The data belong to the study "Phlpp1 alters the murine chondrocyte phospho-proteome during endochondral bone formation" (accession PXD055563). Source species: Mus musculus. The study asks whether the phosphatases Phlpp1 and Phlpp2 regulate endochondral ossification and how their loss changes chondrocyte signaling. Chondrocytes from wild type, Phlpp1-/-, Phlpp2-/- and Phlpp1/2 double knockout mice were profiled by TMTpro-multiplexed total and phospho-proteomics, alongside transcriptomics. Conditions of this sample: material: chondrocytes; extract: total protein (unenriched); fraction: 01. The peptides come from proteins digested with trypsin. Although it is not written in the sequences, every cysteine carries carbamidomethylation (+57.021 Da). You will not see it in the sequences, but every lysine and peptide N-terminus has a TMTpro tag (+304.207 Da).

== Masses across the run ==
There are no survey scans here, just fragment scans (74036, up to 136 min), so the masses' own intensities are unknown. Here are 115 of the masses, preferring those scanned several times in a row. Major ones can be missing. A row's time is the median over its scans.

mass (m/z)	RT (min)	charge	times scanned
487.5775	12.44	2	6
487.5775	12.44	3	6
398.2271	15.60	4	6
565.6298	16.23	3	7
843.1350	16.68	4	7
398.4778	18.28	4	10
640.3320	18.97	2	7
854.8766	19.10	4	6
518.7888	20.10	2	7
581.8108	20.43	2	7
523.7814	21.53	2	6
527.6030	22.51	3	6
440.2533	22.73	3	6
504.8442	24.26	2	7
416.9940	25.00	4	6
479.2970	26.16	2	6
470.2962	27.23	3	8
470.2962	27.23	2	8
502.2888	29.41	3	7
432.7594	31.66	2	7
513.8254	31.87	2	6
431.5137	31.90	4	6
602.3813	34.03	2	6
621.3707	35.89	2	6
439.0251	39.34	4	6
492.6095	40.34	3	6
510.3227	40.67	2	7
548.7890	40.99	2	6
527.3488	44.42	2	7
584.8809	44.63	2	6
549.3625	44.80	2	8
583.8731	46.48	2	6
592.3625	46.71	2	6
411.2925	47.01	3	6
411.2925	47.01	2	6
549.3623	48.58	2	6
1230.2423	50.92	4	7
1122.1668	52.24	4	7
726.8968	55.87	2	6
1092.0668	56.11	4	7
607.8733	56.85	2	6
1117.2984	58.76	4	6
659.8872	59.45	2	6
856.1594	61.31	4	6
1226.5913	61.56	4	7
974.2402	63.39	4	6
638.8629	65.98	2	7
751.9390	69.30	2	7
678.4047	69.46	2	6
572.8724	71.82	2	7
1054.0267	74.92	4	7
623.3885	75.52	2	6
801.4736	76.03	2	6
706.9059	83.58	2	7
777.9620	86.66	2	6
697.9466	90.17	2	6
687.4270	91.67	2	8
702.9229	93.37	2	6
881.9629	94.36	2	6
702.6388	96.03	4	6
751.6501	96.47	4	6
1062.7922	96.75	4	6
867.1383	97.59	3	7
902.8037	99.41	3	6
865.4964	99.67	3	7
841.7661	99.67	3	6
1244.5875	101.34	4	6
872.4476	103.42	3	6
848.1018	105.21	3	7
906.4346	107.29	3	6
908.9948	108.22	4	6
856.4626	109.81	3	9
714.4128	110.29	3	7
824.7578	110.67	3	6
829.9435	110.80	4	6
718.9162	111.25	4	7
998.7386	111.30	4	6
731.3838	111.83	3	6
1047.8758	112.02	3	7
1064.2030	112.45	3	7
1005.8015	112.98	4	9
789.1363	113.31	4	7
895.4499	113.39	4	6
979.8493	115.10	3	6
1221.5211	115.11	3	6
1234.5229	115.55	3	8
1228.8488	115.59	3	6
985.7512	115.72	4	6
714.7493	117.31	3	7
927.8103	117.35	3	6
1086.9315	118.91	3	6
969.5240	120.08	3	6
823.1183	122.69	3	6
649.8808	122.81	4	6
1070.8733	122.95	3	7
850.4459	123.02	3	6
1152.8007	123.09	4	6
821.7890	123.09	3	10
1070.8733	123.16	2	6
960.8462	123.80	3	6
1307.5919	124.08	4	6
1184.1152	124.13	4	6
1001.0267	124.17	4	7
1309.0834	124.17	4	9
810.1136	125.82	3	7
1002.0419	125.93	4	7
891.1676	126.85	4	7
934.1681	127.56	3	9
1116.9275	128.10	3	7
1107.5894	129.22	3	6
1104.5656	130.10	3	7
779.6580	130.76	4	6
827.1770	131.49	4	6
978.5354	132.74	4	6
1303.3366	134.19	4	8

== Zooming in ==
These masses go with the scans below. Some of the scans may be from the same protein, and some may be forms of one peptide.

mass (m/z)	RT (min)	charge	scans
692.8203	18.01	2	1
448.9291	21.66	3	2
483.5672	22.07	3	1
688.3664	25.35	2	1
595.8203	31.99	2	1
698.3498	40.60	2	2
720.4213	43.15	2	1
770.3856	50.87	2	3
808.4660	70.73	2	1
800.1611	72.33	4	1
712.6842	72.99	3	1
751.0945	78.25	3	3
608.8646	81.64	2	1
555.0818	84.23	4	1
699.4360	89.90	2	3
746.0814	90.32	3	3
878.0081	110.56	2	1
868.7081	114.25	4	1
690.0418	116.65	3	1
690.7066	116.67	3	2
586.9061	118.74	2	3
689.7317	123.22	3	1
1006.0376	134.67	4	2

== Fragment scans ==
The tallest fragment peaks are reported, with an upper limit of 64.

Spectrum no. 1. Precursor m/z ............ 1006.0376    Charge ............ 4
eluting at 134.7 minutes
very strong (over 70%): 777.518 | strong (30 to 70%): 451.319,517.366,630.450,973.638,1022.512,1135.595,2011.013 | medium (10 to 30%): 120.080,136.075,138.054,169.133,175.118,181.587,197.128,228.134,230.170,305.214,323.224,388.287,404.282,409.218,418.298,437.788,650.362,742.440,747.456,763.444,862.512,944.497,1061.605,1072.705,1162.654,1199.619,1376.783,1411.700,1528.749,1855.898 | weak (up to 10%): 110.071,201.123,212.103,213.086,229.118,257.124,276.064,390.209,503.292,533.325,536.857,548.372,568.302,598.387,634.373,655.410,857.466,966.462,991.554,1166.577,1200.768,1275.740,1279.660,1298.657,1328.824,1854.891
Annotation:
Imm-F 120.080
internal PV-CO 169.133
internal PV 197.128
internal PD 213.086
internal VQ 228.134
internal QQ 257.124
whole tag 305.214
b1 404.282
y1 451.319
b2 517.366
y2 598.387
b3 630.450
y3 655.410
y4 742.440
b4 777.518
y5 857.466
y6 944.497
b6 973.638
b7 1072.705
y9 1199.619
b8 1200.768
b9 1328.824
y11 1411.700
Best match: VLIFPVVQQFTEAFVQALQM(ox)PDGPTSDSGFK
Match confidence: confident, 99%
Next best: -
From: Importin-9 (Ipo9, Q91YE6)
Probable second peptide in the scan: LDTLCDLYETLTITQAVIFINTR, charge 3, m/z 1006.54; its peaks: y1 175.118, y3 390.209, y4 503.292, b2 533.325, b3 634.373, y5 650.362, b4 747.456, y6 763.444, y7 862.512, b6 1022.512, y9 1061.605, b7 1135.595, y10 1162.654, y11 1275.740, b8 1298.657, y12 1376.783, b10 1528.749

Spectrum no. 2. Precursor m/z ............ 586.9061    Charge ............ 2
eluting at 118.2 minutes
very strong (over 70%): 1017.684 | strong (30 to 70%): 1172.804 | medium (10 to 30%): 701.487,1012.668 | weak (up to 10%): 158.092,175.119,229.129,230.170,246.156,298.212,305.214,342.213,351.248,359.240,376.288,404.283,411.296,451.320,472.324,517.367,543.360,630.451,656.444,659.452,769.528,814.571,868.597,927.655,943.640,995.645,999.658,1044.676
Annotation:
y1-NH3 158.092
y1 175.119
y2-NH3 229.129
y2 246.156
internal LIA 298.212
whole tag 305.214
y3-NH3 342.213
y3 359.240
a1 376.288
b1 404.283
internal LIAL 411.296
y4 472.324
b2 517.367
y5 543.360
b3 630.451
y6 656.444
b4 701.487
y7 769.528
b5 814.571
b6 927.655
precursor 1172.804
Best match: VLIALLAR
Match confidence: confident, 99%
Next best: -
From: Procollagen galactosyltransferase 1 (Colgalt1, Q8K297)

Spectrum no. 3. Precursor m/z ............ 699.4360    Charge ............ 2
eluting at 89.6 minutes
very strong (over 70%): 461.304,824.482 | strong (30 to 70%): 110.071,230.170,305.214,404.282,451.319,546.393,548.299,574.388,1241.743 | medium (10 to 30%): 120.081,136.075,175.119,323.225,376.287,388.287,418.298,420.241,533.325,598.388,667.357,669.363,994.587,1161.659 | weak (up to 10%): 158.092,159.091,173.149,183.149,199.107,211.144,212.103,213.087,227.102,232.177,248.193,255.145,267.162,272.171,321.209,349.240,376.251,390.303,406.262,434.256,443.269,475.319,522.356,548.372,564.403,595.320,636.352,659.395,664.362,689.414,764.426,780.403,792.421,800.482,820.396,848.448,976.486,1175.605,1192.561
Annotation:
Imm-F 120.081
internal IP-CO 183.149
internal PE-CO 199.107
internal IP 211.144
internal PE 227.102
whole tag 305.214
a1 376.287
b1 404.282
y1 451.319
b2 461.304
a3 546.393
b3 574.388
y2 598.388
b5 800.482
y4 824.482
y6 994.587
Best match: VGIPEFK
Match confidence: fairly confident, 95%
Next best: -
From: Carboxypeptidase M (Cpm, Q80V42)

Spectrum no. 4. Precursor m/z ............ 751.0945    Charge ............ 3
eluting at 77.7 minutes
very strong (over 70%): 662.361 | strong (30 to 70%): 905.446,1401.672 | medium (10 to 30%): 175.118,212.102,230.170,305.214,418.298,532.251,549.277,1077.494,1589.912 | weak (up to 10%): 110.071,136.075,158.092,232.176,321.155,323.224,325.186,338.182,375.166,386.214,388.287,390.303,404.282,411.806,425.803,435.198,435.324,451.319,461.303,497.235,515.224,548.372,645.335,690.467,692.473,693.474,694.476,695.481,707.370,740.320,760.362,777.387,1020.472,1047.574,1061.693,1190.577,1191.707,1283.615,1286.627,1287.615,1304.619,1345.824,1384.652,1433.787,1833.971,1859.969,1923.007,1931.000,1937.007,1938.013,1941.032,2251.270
Annotation:
Imm-Y 136.075
y1-NH3 158.092
y1 175.118
internal PN 212.102
whole tag 305.214
y2-NH3 321.155
internal PNL 325.186
y2 338.182
internal PNY 375.166
a1 390.303
b1 418.298
b2^2+ 425.803
y3-NH3 435.198
internal PNLGN(deam) 497.235
y4-NH3 532.251
y4 549.277
y5-NH3 645.335
y5 662.361
y6-NH3 760.362
y6 777.387
y8 905.446
y9 1020.472
b4 1061.693
y10 1077.494
y11 1190.577
y12 1304.619
y13-NH3 1384.652
y13 1401.672
b10 1589.912
y14 1833.971
precursor 2251.270
Best match: LKPNLGN(deam)GADLPNYR
Match confidence: confident, 99%
Next best: -
From: Nuclear migration protein nudC (Nudc, O35685)

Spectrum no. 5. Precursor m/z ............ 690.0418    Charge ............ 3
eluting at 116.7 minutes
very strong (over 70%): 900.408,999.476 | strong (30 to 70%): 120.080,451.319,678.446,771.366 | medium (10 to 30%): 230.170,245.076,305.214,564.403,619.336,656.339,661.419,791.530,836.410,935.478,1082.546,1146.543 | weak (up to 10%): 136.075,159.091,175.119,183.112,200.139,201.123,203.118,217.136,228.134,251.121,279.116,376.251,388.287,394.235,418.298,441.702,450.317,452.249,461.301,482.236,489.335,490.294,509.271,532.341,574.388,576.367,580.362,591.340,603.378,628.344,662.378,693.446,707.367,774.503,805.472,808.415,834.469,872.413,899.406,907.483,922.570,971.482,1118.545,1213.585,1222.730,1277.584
Annotation:
Imm-F 120.080
internal IN-CO 200.139
internal IN 228.134
internal DE 245.076
internal FM-CO 251.121
internal FM 279.116
whole tag 305.214
y1 451.319
b1 452.249
b2 509.271
y2 564.403
a3 628.344
b3 656.339
y3-NH3 661.419
y3 678.446
b4-CH4SO 707.367
b4 771.366
y4-NH3 774.503
y4 791.530
b5-CH4SO 836.410
a5 872.413
b5 900.408
y5 922.570
b6-CH4SO 935.478
a6 971.482
b6 999.476
b7-CH4SO 1082.546
a7 1118.545
b7 1146.543
b8-CH4SO 1213.585
b8 1277.584
Best match: M(ox)GFDEVFMINLK
Match confidence: confident, 99%
Next best: -
From: Procollagen galactosyltransferase 1 (Colgalt1, Q8K297)

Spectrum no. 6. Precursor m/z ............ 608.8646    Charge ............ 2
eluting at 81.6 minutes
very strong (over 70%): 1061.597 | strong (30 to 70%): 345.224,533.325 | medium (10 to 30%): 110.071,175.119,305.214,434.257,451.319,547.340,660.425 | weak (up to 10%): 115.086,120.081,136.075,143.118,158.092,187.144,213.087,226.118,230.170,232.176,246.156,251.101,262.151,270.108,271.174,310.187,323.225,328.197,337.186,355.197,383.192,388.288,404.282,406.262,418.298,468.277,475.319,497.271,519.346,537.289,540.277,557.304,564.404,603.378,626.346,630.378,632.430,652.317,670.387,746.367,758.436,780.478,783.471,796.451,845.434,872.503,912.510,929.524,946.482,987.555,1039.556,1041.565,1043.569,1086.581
Annotation:
y1-NH3 158.092
y1 175.119
internal PN(deam)G 270.108
y2-NH3 271.174
whole tag 305.214
y3-NH3 328.197
y3 345.224
internal LPN(deam)G 383.192
a1 406.262
b1 434.257
a2 519.346
y5-NH3 540.277
b2 547.340
y5 557.304
a3 632.430
b3 660.425
y6 670.387
y7 783.471
b5 872.503
b6 929.524
Best match: ELLPN(deam)GLR
Match confidence: confident, 99%
Next best: -
From: Importin-9 (Ipo9, Q91YE6)

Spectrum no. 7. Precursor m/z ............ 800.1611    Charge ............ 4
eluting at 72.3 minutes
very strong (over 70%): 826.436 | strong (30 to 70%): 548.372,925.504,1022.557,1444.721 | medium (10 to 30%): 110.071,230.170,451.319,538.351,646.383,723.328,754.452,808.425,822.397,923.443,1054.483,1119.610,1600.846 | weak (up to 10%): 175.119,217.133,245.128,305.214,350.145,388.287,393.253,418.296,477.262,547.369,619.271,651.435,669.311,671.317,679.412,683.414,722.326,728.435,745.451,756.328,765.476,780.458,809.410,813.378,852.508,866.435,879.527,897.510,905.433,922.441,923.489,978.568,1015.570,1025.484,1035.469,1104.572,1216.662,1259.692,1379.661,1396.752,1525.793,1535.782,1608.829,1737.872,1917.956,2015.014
Annotation:
Imm-H 110.071
internal PF-CO 217.133
internal PF 245.128
whole tag 305.214
internal PDH 350.145
y1 451.319
y2 538.351
y3 651.435
a3 683.414
y4 765.476
b4-H2O 808.425
b4-NH3 809.410
b4 826.436
y5 852.508
a5 897.510
b5 925.504
y6 1015.570
b6 1022.557
b7 1119.610
b8 1216.662
y8 1259.692
y9 1396.752
b11-CH4SO 1525.793
y11 1608.829
y12 1737.872
y14-CH4SO 1917.956
y15-CH4SO 2015.014
Best match: RSYDVPPPPM(ox)EPDHPFYSNISK
Match confidence: confident, 99%
Next best: -
From: Phosphoglycerate mutase 1 (Pgam1, Q9DBJ1)

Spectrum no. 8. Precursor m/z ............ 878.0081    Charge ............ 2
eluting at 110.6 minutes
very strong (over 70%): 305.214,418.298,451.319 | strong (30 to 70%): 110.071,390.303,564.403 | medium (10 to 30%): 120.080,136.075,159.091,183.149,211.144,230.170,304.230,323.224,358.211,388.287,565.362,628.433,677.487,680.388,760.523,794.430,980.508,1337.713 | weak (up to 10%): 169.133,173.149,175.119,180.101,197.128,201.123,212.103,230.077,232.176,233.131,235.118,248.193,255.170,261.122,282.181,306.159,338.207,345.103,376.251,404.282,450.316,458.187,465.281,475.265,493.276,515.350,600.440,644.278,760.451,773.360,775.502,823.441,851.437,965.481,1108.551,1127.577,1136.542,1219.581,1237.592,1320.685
Annotation:
Imm-F 120.080
Imm-W 159.091
internal PL-CO 183.149
internal PL 211.144
internal ND 230.077
whole tag 305.214
internal PLF 358.211
a1 390.303
b1 418.298
y1 451.319
b2 515.350
y2 565.362
a3 600.440
b3 628.433
y3 680.388
internal PLFWND 773.360
b4 775.502
y4 794.430
y5 980.508
y6 1127.577
y8-NH3 1320.685
y8 1337.713
Best match: LPLFWNDNK
Match confidence: confident, 99%
Next best: -
From: Carboxypeptidase M (Cpm, Q80V42)

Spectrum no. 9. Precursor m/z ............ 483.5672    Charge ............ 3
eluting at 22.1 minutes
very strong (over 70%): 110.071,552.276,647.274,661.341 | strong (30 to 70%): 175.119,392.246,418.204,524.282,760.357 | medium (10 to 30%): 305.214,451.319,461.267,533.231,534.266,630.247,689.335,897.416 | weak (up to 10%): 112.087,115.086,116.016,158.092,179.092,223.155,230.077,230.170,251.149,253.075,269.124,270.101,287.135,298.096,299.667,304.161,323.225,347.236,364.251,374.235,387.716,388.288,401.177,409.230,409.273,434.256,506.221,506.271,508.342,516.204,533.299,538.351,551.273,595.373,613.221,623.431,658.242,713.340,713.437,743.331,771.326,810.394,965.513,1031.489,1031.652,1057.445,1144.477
Annotation:
Imm-H 110.071
Imm-R-NH3 112.087
y1-NH3 158.092
y1 175.119
internal HL-CO 223.155
internal ND 230.077
internal HL 251.149
internal CH-CO 270.101
y2-NH3 287.135
internal CH 298.096
y2 304.161
whole tag 305.214
a1 364.251
b1 392.246
y3-NH3 401.177
y3 418.204
y4-NH3 516.204
a2 524.282
y4 533.231
b2-H2O 534.266
b2 552.276
y5-NH3 630.247
y5 647.274
a3 661.341
b3 689.335
y6-NH3 743.331
y6 760.357
y7 897.416
b6 1031.489
y8 1057.445
Best match: SCHLNDNER
Match confidence: confident, 99%
Next best: -
From: Importin-9 (Ipo9, Q91YE6)

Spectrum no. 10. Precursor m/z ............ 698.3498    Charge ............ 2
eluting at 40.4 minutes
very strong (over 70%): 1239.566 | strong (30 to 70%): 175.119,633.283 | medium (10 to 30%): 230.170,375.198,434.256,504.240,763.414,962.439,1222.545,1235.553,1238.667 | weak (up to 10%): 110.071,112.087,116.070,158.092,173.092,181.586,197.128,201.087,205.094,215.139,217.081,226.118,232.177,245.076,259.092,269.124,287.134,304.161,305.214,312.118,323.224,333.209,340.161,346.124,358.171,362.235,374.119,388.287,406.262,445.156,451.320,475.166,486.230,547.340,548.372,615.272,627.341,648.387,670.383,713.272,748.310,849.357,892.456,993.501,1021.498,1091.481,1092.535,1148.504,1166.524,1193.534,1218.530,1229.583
Annotation:
Imm-R-NH3 112.087
y1-NH3 158.092
internal EA-CO 173.092
y1 175.119
internal LT-H2O 197.128
internal EA 201.087
internal LT 215.139
internal TD 217.081
internal DE 245.076
internal EE 259.092
y2-NH3 287.134
y2 304.161
whole tag 305.214
internal TDE 346.124
y3-NH3 358.171
internal DEE 374.119
y3 375.198
a1 406.262
b1 434.256
internal DEEA 445.156
internal TDEE 475.166
y4-H2O 486.230
y4 504.240
b2 547.340
y5-H2O 615.272
y5 633.283
b3 648.387
y6 748.310
b4 763.414
y7 849.357
b5 892.456
y8 962.439
a6 993.501
b6 1021.498
b7 1092.535
Best match: ELTDEEAER
Match confidence: confident, 99%
Next best: -
From: Nuclear migration protein nudC (Nudc, O35685)

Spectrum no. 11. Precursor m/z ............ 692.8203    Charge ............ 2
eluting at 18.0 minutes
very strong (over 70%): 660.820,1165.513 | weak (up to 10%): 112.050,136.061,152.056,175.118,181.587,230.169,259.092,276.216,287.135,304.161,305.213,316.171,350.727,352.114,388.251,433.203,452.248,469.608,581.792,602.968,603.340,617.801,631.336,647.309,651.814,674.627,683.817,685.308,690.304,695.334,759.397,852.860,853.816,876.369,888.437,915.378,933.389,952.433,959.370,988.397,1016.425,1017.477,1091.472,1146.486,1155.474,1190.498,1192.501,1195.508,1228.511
Annotation:
y1 175.118
y2-NH3 287.135
y2 304.161
whole tag 305.213
y3 433.203
b1 452.248
b4-CH4SO 631.336
precursor-CH4SO^2+ 660.820
precursor-H2O^2+ 683.817
y5 690.304
b4 695.334
b5-CH4SO 759.397
y7 876.369
b6-CH4SO 888.437
y8-H2O 915.378
y8 933.389
b6 952.433
b7-CH4SO 1017.477
b8-H2O 1192.501
Best match: M(ox)GGEQEEER
Match confidence: fairly confident, 90%
Next best: -
From: Nuclear migration protein nudC (Nudc, O35685)

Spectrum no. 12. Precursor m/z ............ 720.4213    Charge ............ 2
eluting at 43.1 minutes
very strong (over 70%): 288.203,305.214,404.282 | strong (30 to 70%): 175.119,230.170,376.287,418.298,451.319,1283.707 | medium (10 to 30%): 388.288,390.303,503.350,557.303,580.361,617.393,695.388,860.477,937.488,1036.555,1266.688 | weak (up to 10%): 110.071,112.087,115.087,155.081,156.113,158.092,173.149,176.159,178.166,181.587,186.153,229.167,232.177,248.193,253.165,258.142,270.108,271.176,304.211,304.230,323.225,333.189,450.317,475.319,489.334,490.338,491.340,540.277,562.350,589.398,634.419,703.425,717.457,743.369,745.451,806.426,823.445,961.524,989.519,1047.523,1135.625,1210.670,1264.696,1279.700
Annotation:
whole tag 305.214
a1 376.287
b1 404.282
y1 451.319
b2 503.350
y2-H2O 562.350
y2 580.361
a3 589.398
b3 617.393
y3 695.388
a4 717.457
b4 745.451
y4-NH3 806.426
y4 823.445
b5 860.477
y5 937.488
a6 961.524
b6 989.519
y6 1036.555
Best match: VVNQDEK
Match confidence: confident, 99%
Next best: -
From: Solute carrier organic anion transporter family member 2A1 (Slco2a1, Q9EPT5)

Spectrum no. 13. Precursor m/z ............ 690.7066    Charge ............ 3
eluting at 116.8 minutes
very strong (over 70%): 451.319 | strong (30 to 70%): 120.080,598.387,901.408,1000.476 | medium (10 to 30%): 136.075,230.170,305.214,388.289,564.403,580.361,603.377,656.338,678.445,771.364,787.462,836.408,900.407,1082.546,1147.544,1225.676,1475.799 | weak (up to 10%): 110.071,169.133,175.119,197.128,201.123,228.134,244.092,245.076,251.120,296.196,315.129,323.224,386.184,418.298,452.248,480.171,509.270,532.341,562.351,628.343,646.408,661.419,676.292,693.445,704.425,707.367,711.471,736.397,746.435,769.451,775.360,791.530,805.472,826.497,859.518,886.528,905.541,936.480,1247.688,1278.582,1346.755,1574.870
Annotation:
Imm-F 120.080
whole tag 305.214
y1 451.319
b1 452.248
b2 509.270
y2 564.403
a3 628.343
b3 656.338
y3-NH3 661.419
y3 678.445
b4-CH4SO 707.367
b4 771.364
y4 791.530
b5-CH4SO 836.408
b5 900.407
b5 isotope 901.408
y5-NH3 905.541
b7-CH4SO 1082.546
Best match: M(ox)GFDEVFMINLK picked at isotope +2
Match confidence: fairly confident, 90%
Next best: -
From: Procollagen galactosyltransferase 1 (Colgalt1, Q8K297)

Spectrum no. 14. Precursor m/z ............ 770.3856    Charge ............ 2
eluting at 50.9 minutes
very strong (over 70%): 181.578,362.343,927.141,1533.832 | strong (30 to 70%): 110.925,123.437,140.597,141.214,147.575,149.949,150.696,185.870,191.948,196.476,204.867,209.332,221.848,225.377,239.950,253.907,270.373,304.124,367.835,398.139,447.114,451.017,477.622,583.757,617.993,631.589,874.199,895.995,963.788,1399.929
Annotation: -
Best match: no reliable match

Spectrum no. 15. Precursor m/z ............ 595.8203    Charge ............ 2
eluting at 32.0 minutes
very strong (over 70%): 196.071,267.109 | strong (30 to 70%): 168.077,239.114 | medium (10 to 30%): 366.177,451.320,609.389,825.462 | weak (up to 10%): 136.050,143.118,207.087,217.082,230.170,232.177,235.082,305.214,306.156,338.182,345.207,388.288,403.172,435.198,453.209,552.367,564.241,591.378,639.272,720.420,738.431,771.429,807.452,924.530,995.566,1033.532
Annotation: -
Best match: not identified

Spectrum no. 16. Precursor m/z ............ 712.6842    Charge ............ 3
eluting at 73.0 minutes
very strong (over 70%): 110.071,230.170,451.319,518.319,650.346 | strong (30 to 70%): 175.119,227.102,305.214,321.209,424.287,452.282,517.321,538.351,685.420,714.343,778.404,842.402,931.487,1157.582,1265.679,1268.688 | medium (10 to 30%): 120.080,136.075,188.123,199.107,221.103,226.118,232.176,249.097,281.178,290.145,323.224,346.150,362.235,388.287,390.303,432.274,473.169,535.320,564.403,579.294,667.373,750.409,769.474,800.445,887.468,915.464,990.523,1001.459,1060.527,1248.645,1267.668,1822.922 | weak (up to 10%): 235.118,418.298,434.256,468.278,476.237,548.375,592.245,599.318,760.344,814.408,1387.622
Annotation:
Imm-H 110.071
Imm-F 120.080
whole tag 305.214
a1 424.287
y1 451.319
b1 452.282
internal PEMD 473.169
b2-CH4SO 535.320
y2 538.351
y7^2+ 579.294
b2 599.318
b3-CH4SO 650.346
y3 685.420
b3 714.343
b4-CH4SO 778.404
y4 800.445
a4 814.408
b4 842.402
b5-CH4SO 915.464
y5 931.487
y6 1060.527
y7 1157.582
b9-CH4SO 1387.622
Best match: FM(ox)DQHPEMDFSK
Match confidence: confident, 99%
Next best: -
From: Nuclear migration protein nudC (Nudc, O35685)

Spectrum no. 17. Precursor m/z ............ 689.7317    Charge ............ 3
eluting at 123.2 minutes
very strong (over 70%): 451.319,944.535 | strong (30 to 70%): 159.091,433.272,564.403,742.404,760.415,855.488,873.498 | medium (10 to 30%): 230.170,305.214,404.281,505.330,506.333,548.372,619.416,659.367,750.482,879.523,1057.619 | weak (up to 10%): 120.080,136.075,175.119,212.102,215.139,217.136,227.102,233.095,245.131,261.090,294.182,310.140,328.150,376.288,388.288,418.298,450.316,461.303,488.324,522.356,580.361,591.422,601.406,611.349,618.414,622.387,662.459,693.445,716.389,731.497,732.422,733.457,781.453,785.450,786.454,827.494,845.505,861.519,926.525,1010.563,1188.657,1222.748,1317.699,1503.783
Annotation:
Imm-W 159.091
internal TL 215.139
internal IM-CO 217.136
internal PE 227.102
internal ME-CO 233.095
internal IM 245.131
internal ME 261.090
whole tag 305.214
internal PET-H2O 310.140
internal PET 328.150
b1 433.272
y1 451.319
y2 564.403
b3 659.367
a4 732.422
y3-NH3 733.457
b4-H2O 742.404
y3 750.482
b4 760.415
a5 845.505
b5-H2O 855.488
y4-H2O 861.519
b5 873.498
y4 879.523
b6-H2O 926.525
b6 944.535
y5 1010.563
b7 1057.619
b8 1188.657
b9 1317.699
b10 1503.783
Best match: QPETLAIMEWLK
Match confidence: confident, 99%
Next best: -
From: Carboxypeptidase M (Cpm, Q80V42)

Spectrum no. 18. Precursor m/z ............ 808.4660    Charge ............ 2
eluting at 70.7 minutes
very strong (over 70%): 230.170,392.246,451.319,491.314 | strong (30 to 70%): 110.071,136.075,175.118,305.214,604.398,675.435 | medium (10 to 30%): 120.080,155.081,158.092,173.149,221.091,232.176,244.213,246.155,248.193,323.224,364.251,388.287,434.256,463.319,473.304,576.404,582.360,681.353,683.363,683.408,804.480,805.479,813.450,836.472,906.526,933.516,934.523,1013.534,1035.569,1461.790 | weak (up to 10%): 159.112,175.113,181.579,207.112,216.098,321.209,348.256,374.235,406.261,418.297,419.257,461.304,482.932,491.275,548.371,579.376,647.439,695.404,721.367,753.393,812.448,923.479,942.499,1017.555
Annotation:
whole tag 305.214
a1 364.251
b1 392.246
y1 451.319
a2 463.319
b2-H2O 473.304
b2 491.314
a3 576.404
y2 582.360
b3 604.398
a4 647.439
b4 675.435
y3 683.408
b5 804.480
y4 812.448
y5-H2O 923.479
b6 933.516
Best match: SVIAEETMK
Match confidence: confident, 99%
Next best: -
From: Solute carrier organic anion transporter family member 2A1 (Slco2a1, Q9EPT5)

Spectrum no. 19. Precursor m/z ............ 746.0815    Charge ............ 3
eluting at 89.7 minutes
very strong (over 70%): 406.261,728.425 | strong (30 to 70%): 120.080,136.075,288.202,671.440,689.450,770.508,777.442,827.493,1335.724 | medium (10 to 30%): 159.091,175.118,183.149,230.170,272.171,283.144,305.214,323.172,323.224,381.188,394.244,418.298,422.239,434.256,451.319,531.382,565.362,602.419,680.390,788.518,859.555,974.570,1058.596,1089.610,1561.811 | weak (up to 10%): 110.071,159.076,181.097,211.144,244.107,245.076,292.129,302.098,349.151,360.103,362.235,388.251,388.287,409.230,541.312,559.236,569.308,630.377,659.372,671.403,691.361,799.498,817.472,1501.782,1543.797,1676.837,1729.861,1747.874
Annotation:
internal ADD 302.098
whole tag 305.214
internal DDE 360.103
b1 418.298
y1 451.319
b2 531.382
y2 565.362
b3 602.419
b4-H2O 671.440
y3 680.390
b4 689.450
b5-H2O 770.508
y4 777.442
b5 788.518
b6 859.555
b8 1089.610
Best match: LIASVADDEAAVPN(deam)NK
Match confidence: confident, 98%
Next best: -
From: L-lactate dehydrogenase B chain (Ldhb, P16125)

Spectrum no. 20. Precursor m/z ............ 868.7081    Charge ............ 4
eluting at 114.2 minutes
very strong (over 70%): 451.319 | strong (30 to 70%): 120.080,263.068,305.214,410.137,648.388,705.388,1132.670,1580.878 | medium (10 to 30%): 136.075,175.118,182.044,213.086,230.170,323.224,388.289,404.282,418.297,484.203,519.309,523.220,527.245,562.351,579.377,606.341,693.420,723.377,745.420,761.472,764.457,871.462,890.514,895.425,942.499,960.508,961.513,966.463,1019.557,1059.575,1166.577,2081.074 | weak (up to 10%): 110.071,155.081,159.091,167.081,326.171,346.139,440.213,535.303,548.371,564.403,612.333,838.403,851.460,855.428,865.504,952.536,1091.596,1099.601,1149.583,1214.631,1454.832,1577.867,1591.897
Annotation:
Imm-F 120.080
whole tag 305.214
y1 451.319
b2 535.303
b3 648.388
b4 761.472
b5 890.514
b6 1019.557
y7 1454.832
Best match: TEIIEEAFPGMFMDTPEDEKTK picked at isotope +1
Match confidence: leaning, 80%
Next best: another sequence or form, doubtful, 20%
From: Mediator of RNA polymerase II transcription subunit 23 (Med23, Q80YQ2), if the peptide is right

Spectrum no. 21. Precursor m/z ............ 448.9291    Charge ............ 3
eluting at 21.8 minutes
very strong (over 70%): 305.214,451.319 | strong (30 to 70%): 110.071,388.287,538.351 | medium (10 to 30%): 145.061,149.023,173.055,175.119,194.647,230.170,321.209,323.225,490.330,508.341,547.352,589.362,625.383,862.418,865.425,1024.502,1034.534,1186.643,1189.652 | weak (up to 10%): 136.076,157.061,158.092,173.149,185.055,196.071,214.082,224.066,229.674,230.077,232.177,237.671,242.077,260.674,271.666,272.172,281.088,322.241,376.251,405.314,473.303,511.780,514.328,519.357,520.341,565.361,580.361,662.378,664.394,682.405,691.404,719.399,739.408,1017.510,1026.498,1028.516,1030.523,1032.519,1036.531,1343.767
Annotation: -
Best match: no peptide assigned

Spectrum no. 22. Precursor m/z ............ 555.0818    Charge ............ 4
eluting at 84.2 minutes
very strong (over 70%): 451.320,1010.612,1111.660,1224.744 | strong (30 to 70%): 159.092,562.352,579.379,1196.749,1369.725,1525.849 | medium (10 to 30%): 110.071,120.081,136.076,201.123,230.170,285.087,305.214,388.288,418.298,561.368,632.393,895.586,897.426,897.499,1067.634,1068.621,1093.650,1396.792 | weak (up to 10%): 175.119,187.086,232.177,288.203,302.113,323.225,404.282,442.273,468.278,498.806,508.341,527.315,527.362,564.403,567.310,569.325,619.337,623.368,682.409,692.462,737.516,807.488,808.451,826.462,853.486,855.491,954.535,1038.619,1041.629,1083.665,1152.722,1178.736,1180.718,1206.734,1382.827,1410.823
Annotation:
Imm-W 159.092
internal WD 302.113
whole tag 305.214
y1 451.320
y2-H2O 561.368
y2-NH3 562.352
y2 579.379
y3 692.462
b1 737.516
y4 807.488
b3 895.586
b4 1010.612
a5 1083.665
b5-H2O 1093.650
b5 1111.660
a6 1196.749
b6-H2O 1206.734
b6 1224.744
a7 1382.827
b7 1410.823
b8 1525.849
Best match: KSADTLWDIQK
Match confidence: confident, 99%
Next best: -
From: L-lactate dehydrogenase B chain (Ldhb, P16125)

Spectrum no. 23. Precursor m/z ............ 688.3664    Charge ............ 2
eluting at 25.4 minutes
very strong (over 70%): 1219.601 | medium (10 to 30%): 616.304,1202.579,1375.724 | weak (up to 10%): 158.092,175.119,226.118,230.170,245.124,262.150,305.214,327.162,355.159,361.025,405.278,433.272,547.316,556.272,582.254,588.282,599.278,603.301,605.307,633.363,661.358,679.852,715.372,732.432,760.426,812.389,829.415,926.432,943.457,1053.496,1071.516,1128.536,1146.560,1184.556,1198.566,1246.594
Annotation:
y1-NH3 158.092
y1 175.119
y2-NH3 245.124
y2 262.150
whole tag 305.214
internal PQE 355.159
a1 405.278
b1 433.272
b2 547.316
y5-NH3 599.278
y5 616.304
a3 633.363
b3 661.358
precursor-NH3^2+ 679.852
y6 715.372
a4 732.432
b4 760.426
y7-NH3 812.389
y7 829.415
y8-NH3 926.432
y8 943.457
precursor 1375.724
Best match: QNNVPQESR
Match confidence: confident, 99%
Next best: -
From: Mediator of RNA polymerase II transcription subunit 23 (Med23, Q80YQ2)

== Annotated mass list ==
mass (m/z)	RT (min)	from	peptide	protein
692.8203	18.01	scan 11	M(ox)GGEQEEER	Nudc
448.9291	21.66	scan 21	not assigned	-
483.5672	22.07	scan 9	SCHLNDNER	Ipo9
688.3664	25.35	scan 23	QNNVPQESR	Med23
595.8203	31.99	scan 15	not assigned	-
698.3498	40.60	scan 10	ELTDEEAER	Nudc
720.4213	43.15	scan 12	VVNQDEK	Slco2a1
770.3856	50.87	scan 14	not assigned	-
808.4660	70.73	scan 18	SVIAEETMK	Slco2a1
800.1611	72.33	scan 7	RSYDVPPPPM(ox)EPDHPFYSNISK	Pgam1
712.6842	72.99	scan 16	FM(ox)DQHPEMDFSK	Nudc
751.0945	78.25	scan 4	LKPNLGN(deam)GADLPNYR	Nudc
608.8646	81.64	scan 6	ELLPN(deam)GLR	Ipo9
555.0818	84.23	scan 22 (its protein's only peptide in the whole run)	KSADTLWDIQK	Ldhb (rests on one peptide)
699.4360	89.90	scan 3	VGIPEFK	Cpm
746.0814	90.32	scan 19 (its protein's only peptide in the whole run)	LIASVADDEAAVPN(deam)NK	Ldhb (rests on one peptide)
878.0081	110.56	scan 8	LPLFWNDNK	Cpm
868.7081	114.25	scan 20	TEIIEEAFPGMFMDTPEDEKTK picked at isotope +1 (uncertain)	Med23, if the peptide is right
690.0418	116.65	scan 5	M(ox)GFDEVFMINLK	Colgalt1
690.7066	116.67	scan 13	M(ox)GFDEVFMINLK picked at isotope +2	Colgalt1
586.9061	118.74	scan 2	VLIALLAR	Colgalt1
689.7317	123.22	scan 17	QPETLAIMEWLK	Cpm
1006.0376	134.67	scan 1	VLIFPVVQQFTEAFVQALQM(ox)PDGPTSDSGFK	Ipo9

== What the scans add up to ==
- Scans 1, 6 and 9: 3 peptides of Importin-9 (Ipo9, Q91YE6). These scans cover residues 111-118, 235-265 and 1025-1033 of its 1041 residues.
- Scans 2, 5 and 13: 2 peptides of Procollagen galactosyltransferase 1 (Colgalt1, Q8K297). These scans cover residues 49-56 and 333-344 of its 617 residues.
- Scans 3, 8 and 17: 3 peptides of Carboxypeptidase M (Cpm, Q80V42). These scans cover residues 71-77, 168-179 and 293-301 of its 443 residues.
- Scans 4, 10, 11 and 16: 4 peptides of Nuclear migration protein nudC (Nudc, O35685). These scans cover residues 1-9, 106-114, 160-174 and 317-328 of its 332 residues.
- Scans 12 and 18: 2 peptides of Solute carrier organic anion transporter family member 2A1 (Slco2a1, Q9EPT5). These scans cover residues 289-297 and 542-548 of its 643 residues.
- Scans 19 and 22: 2 peptides of L-lactate dehydrogenase B chain (Ldhb, P16125). These scans cover residues 8-23 and 319-329 of its 334 residues.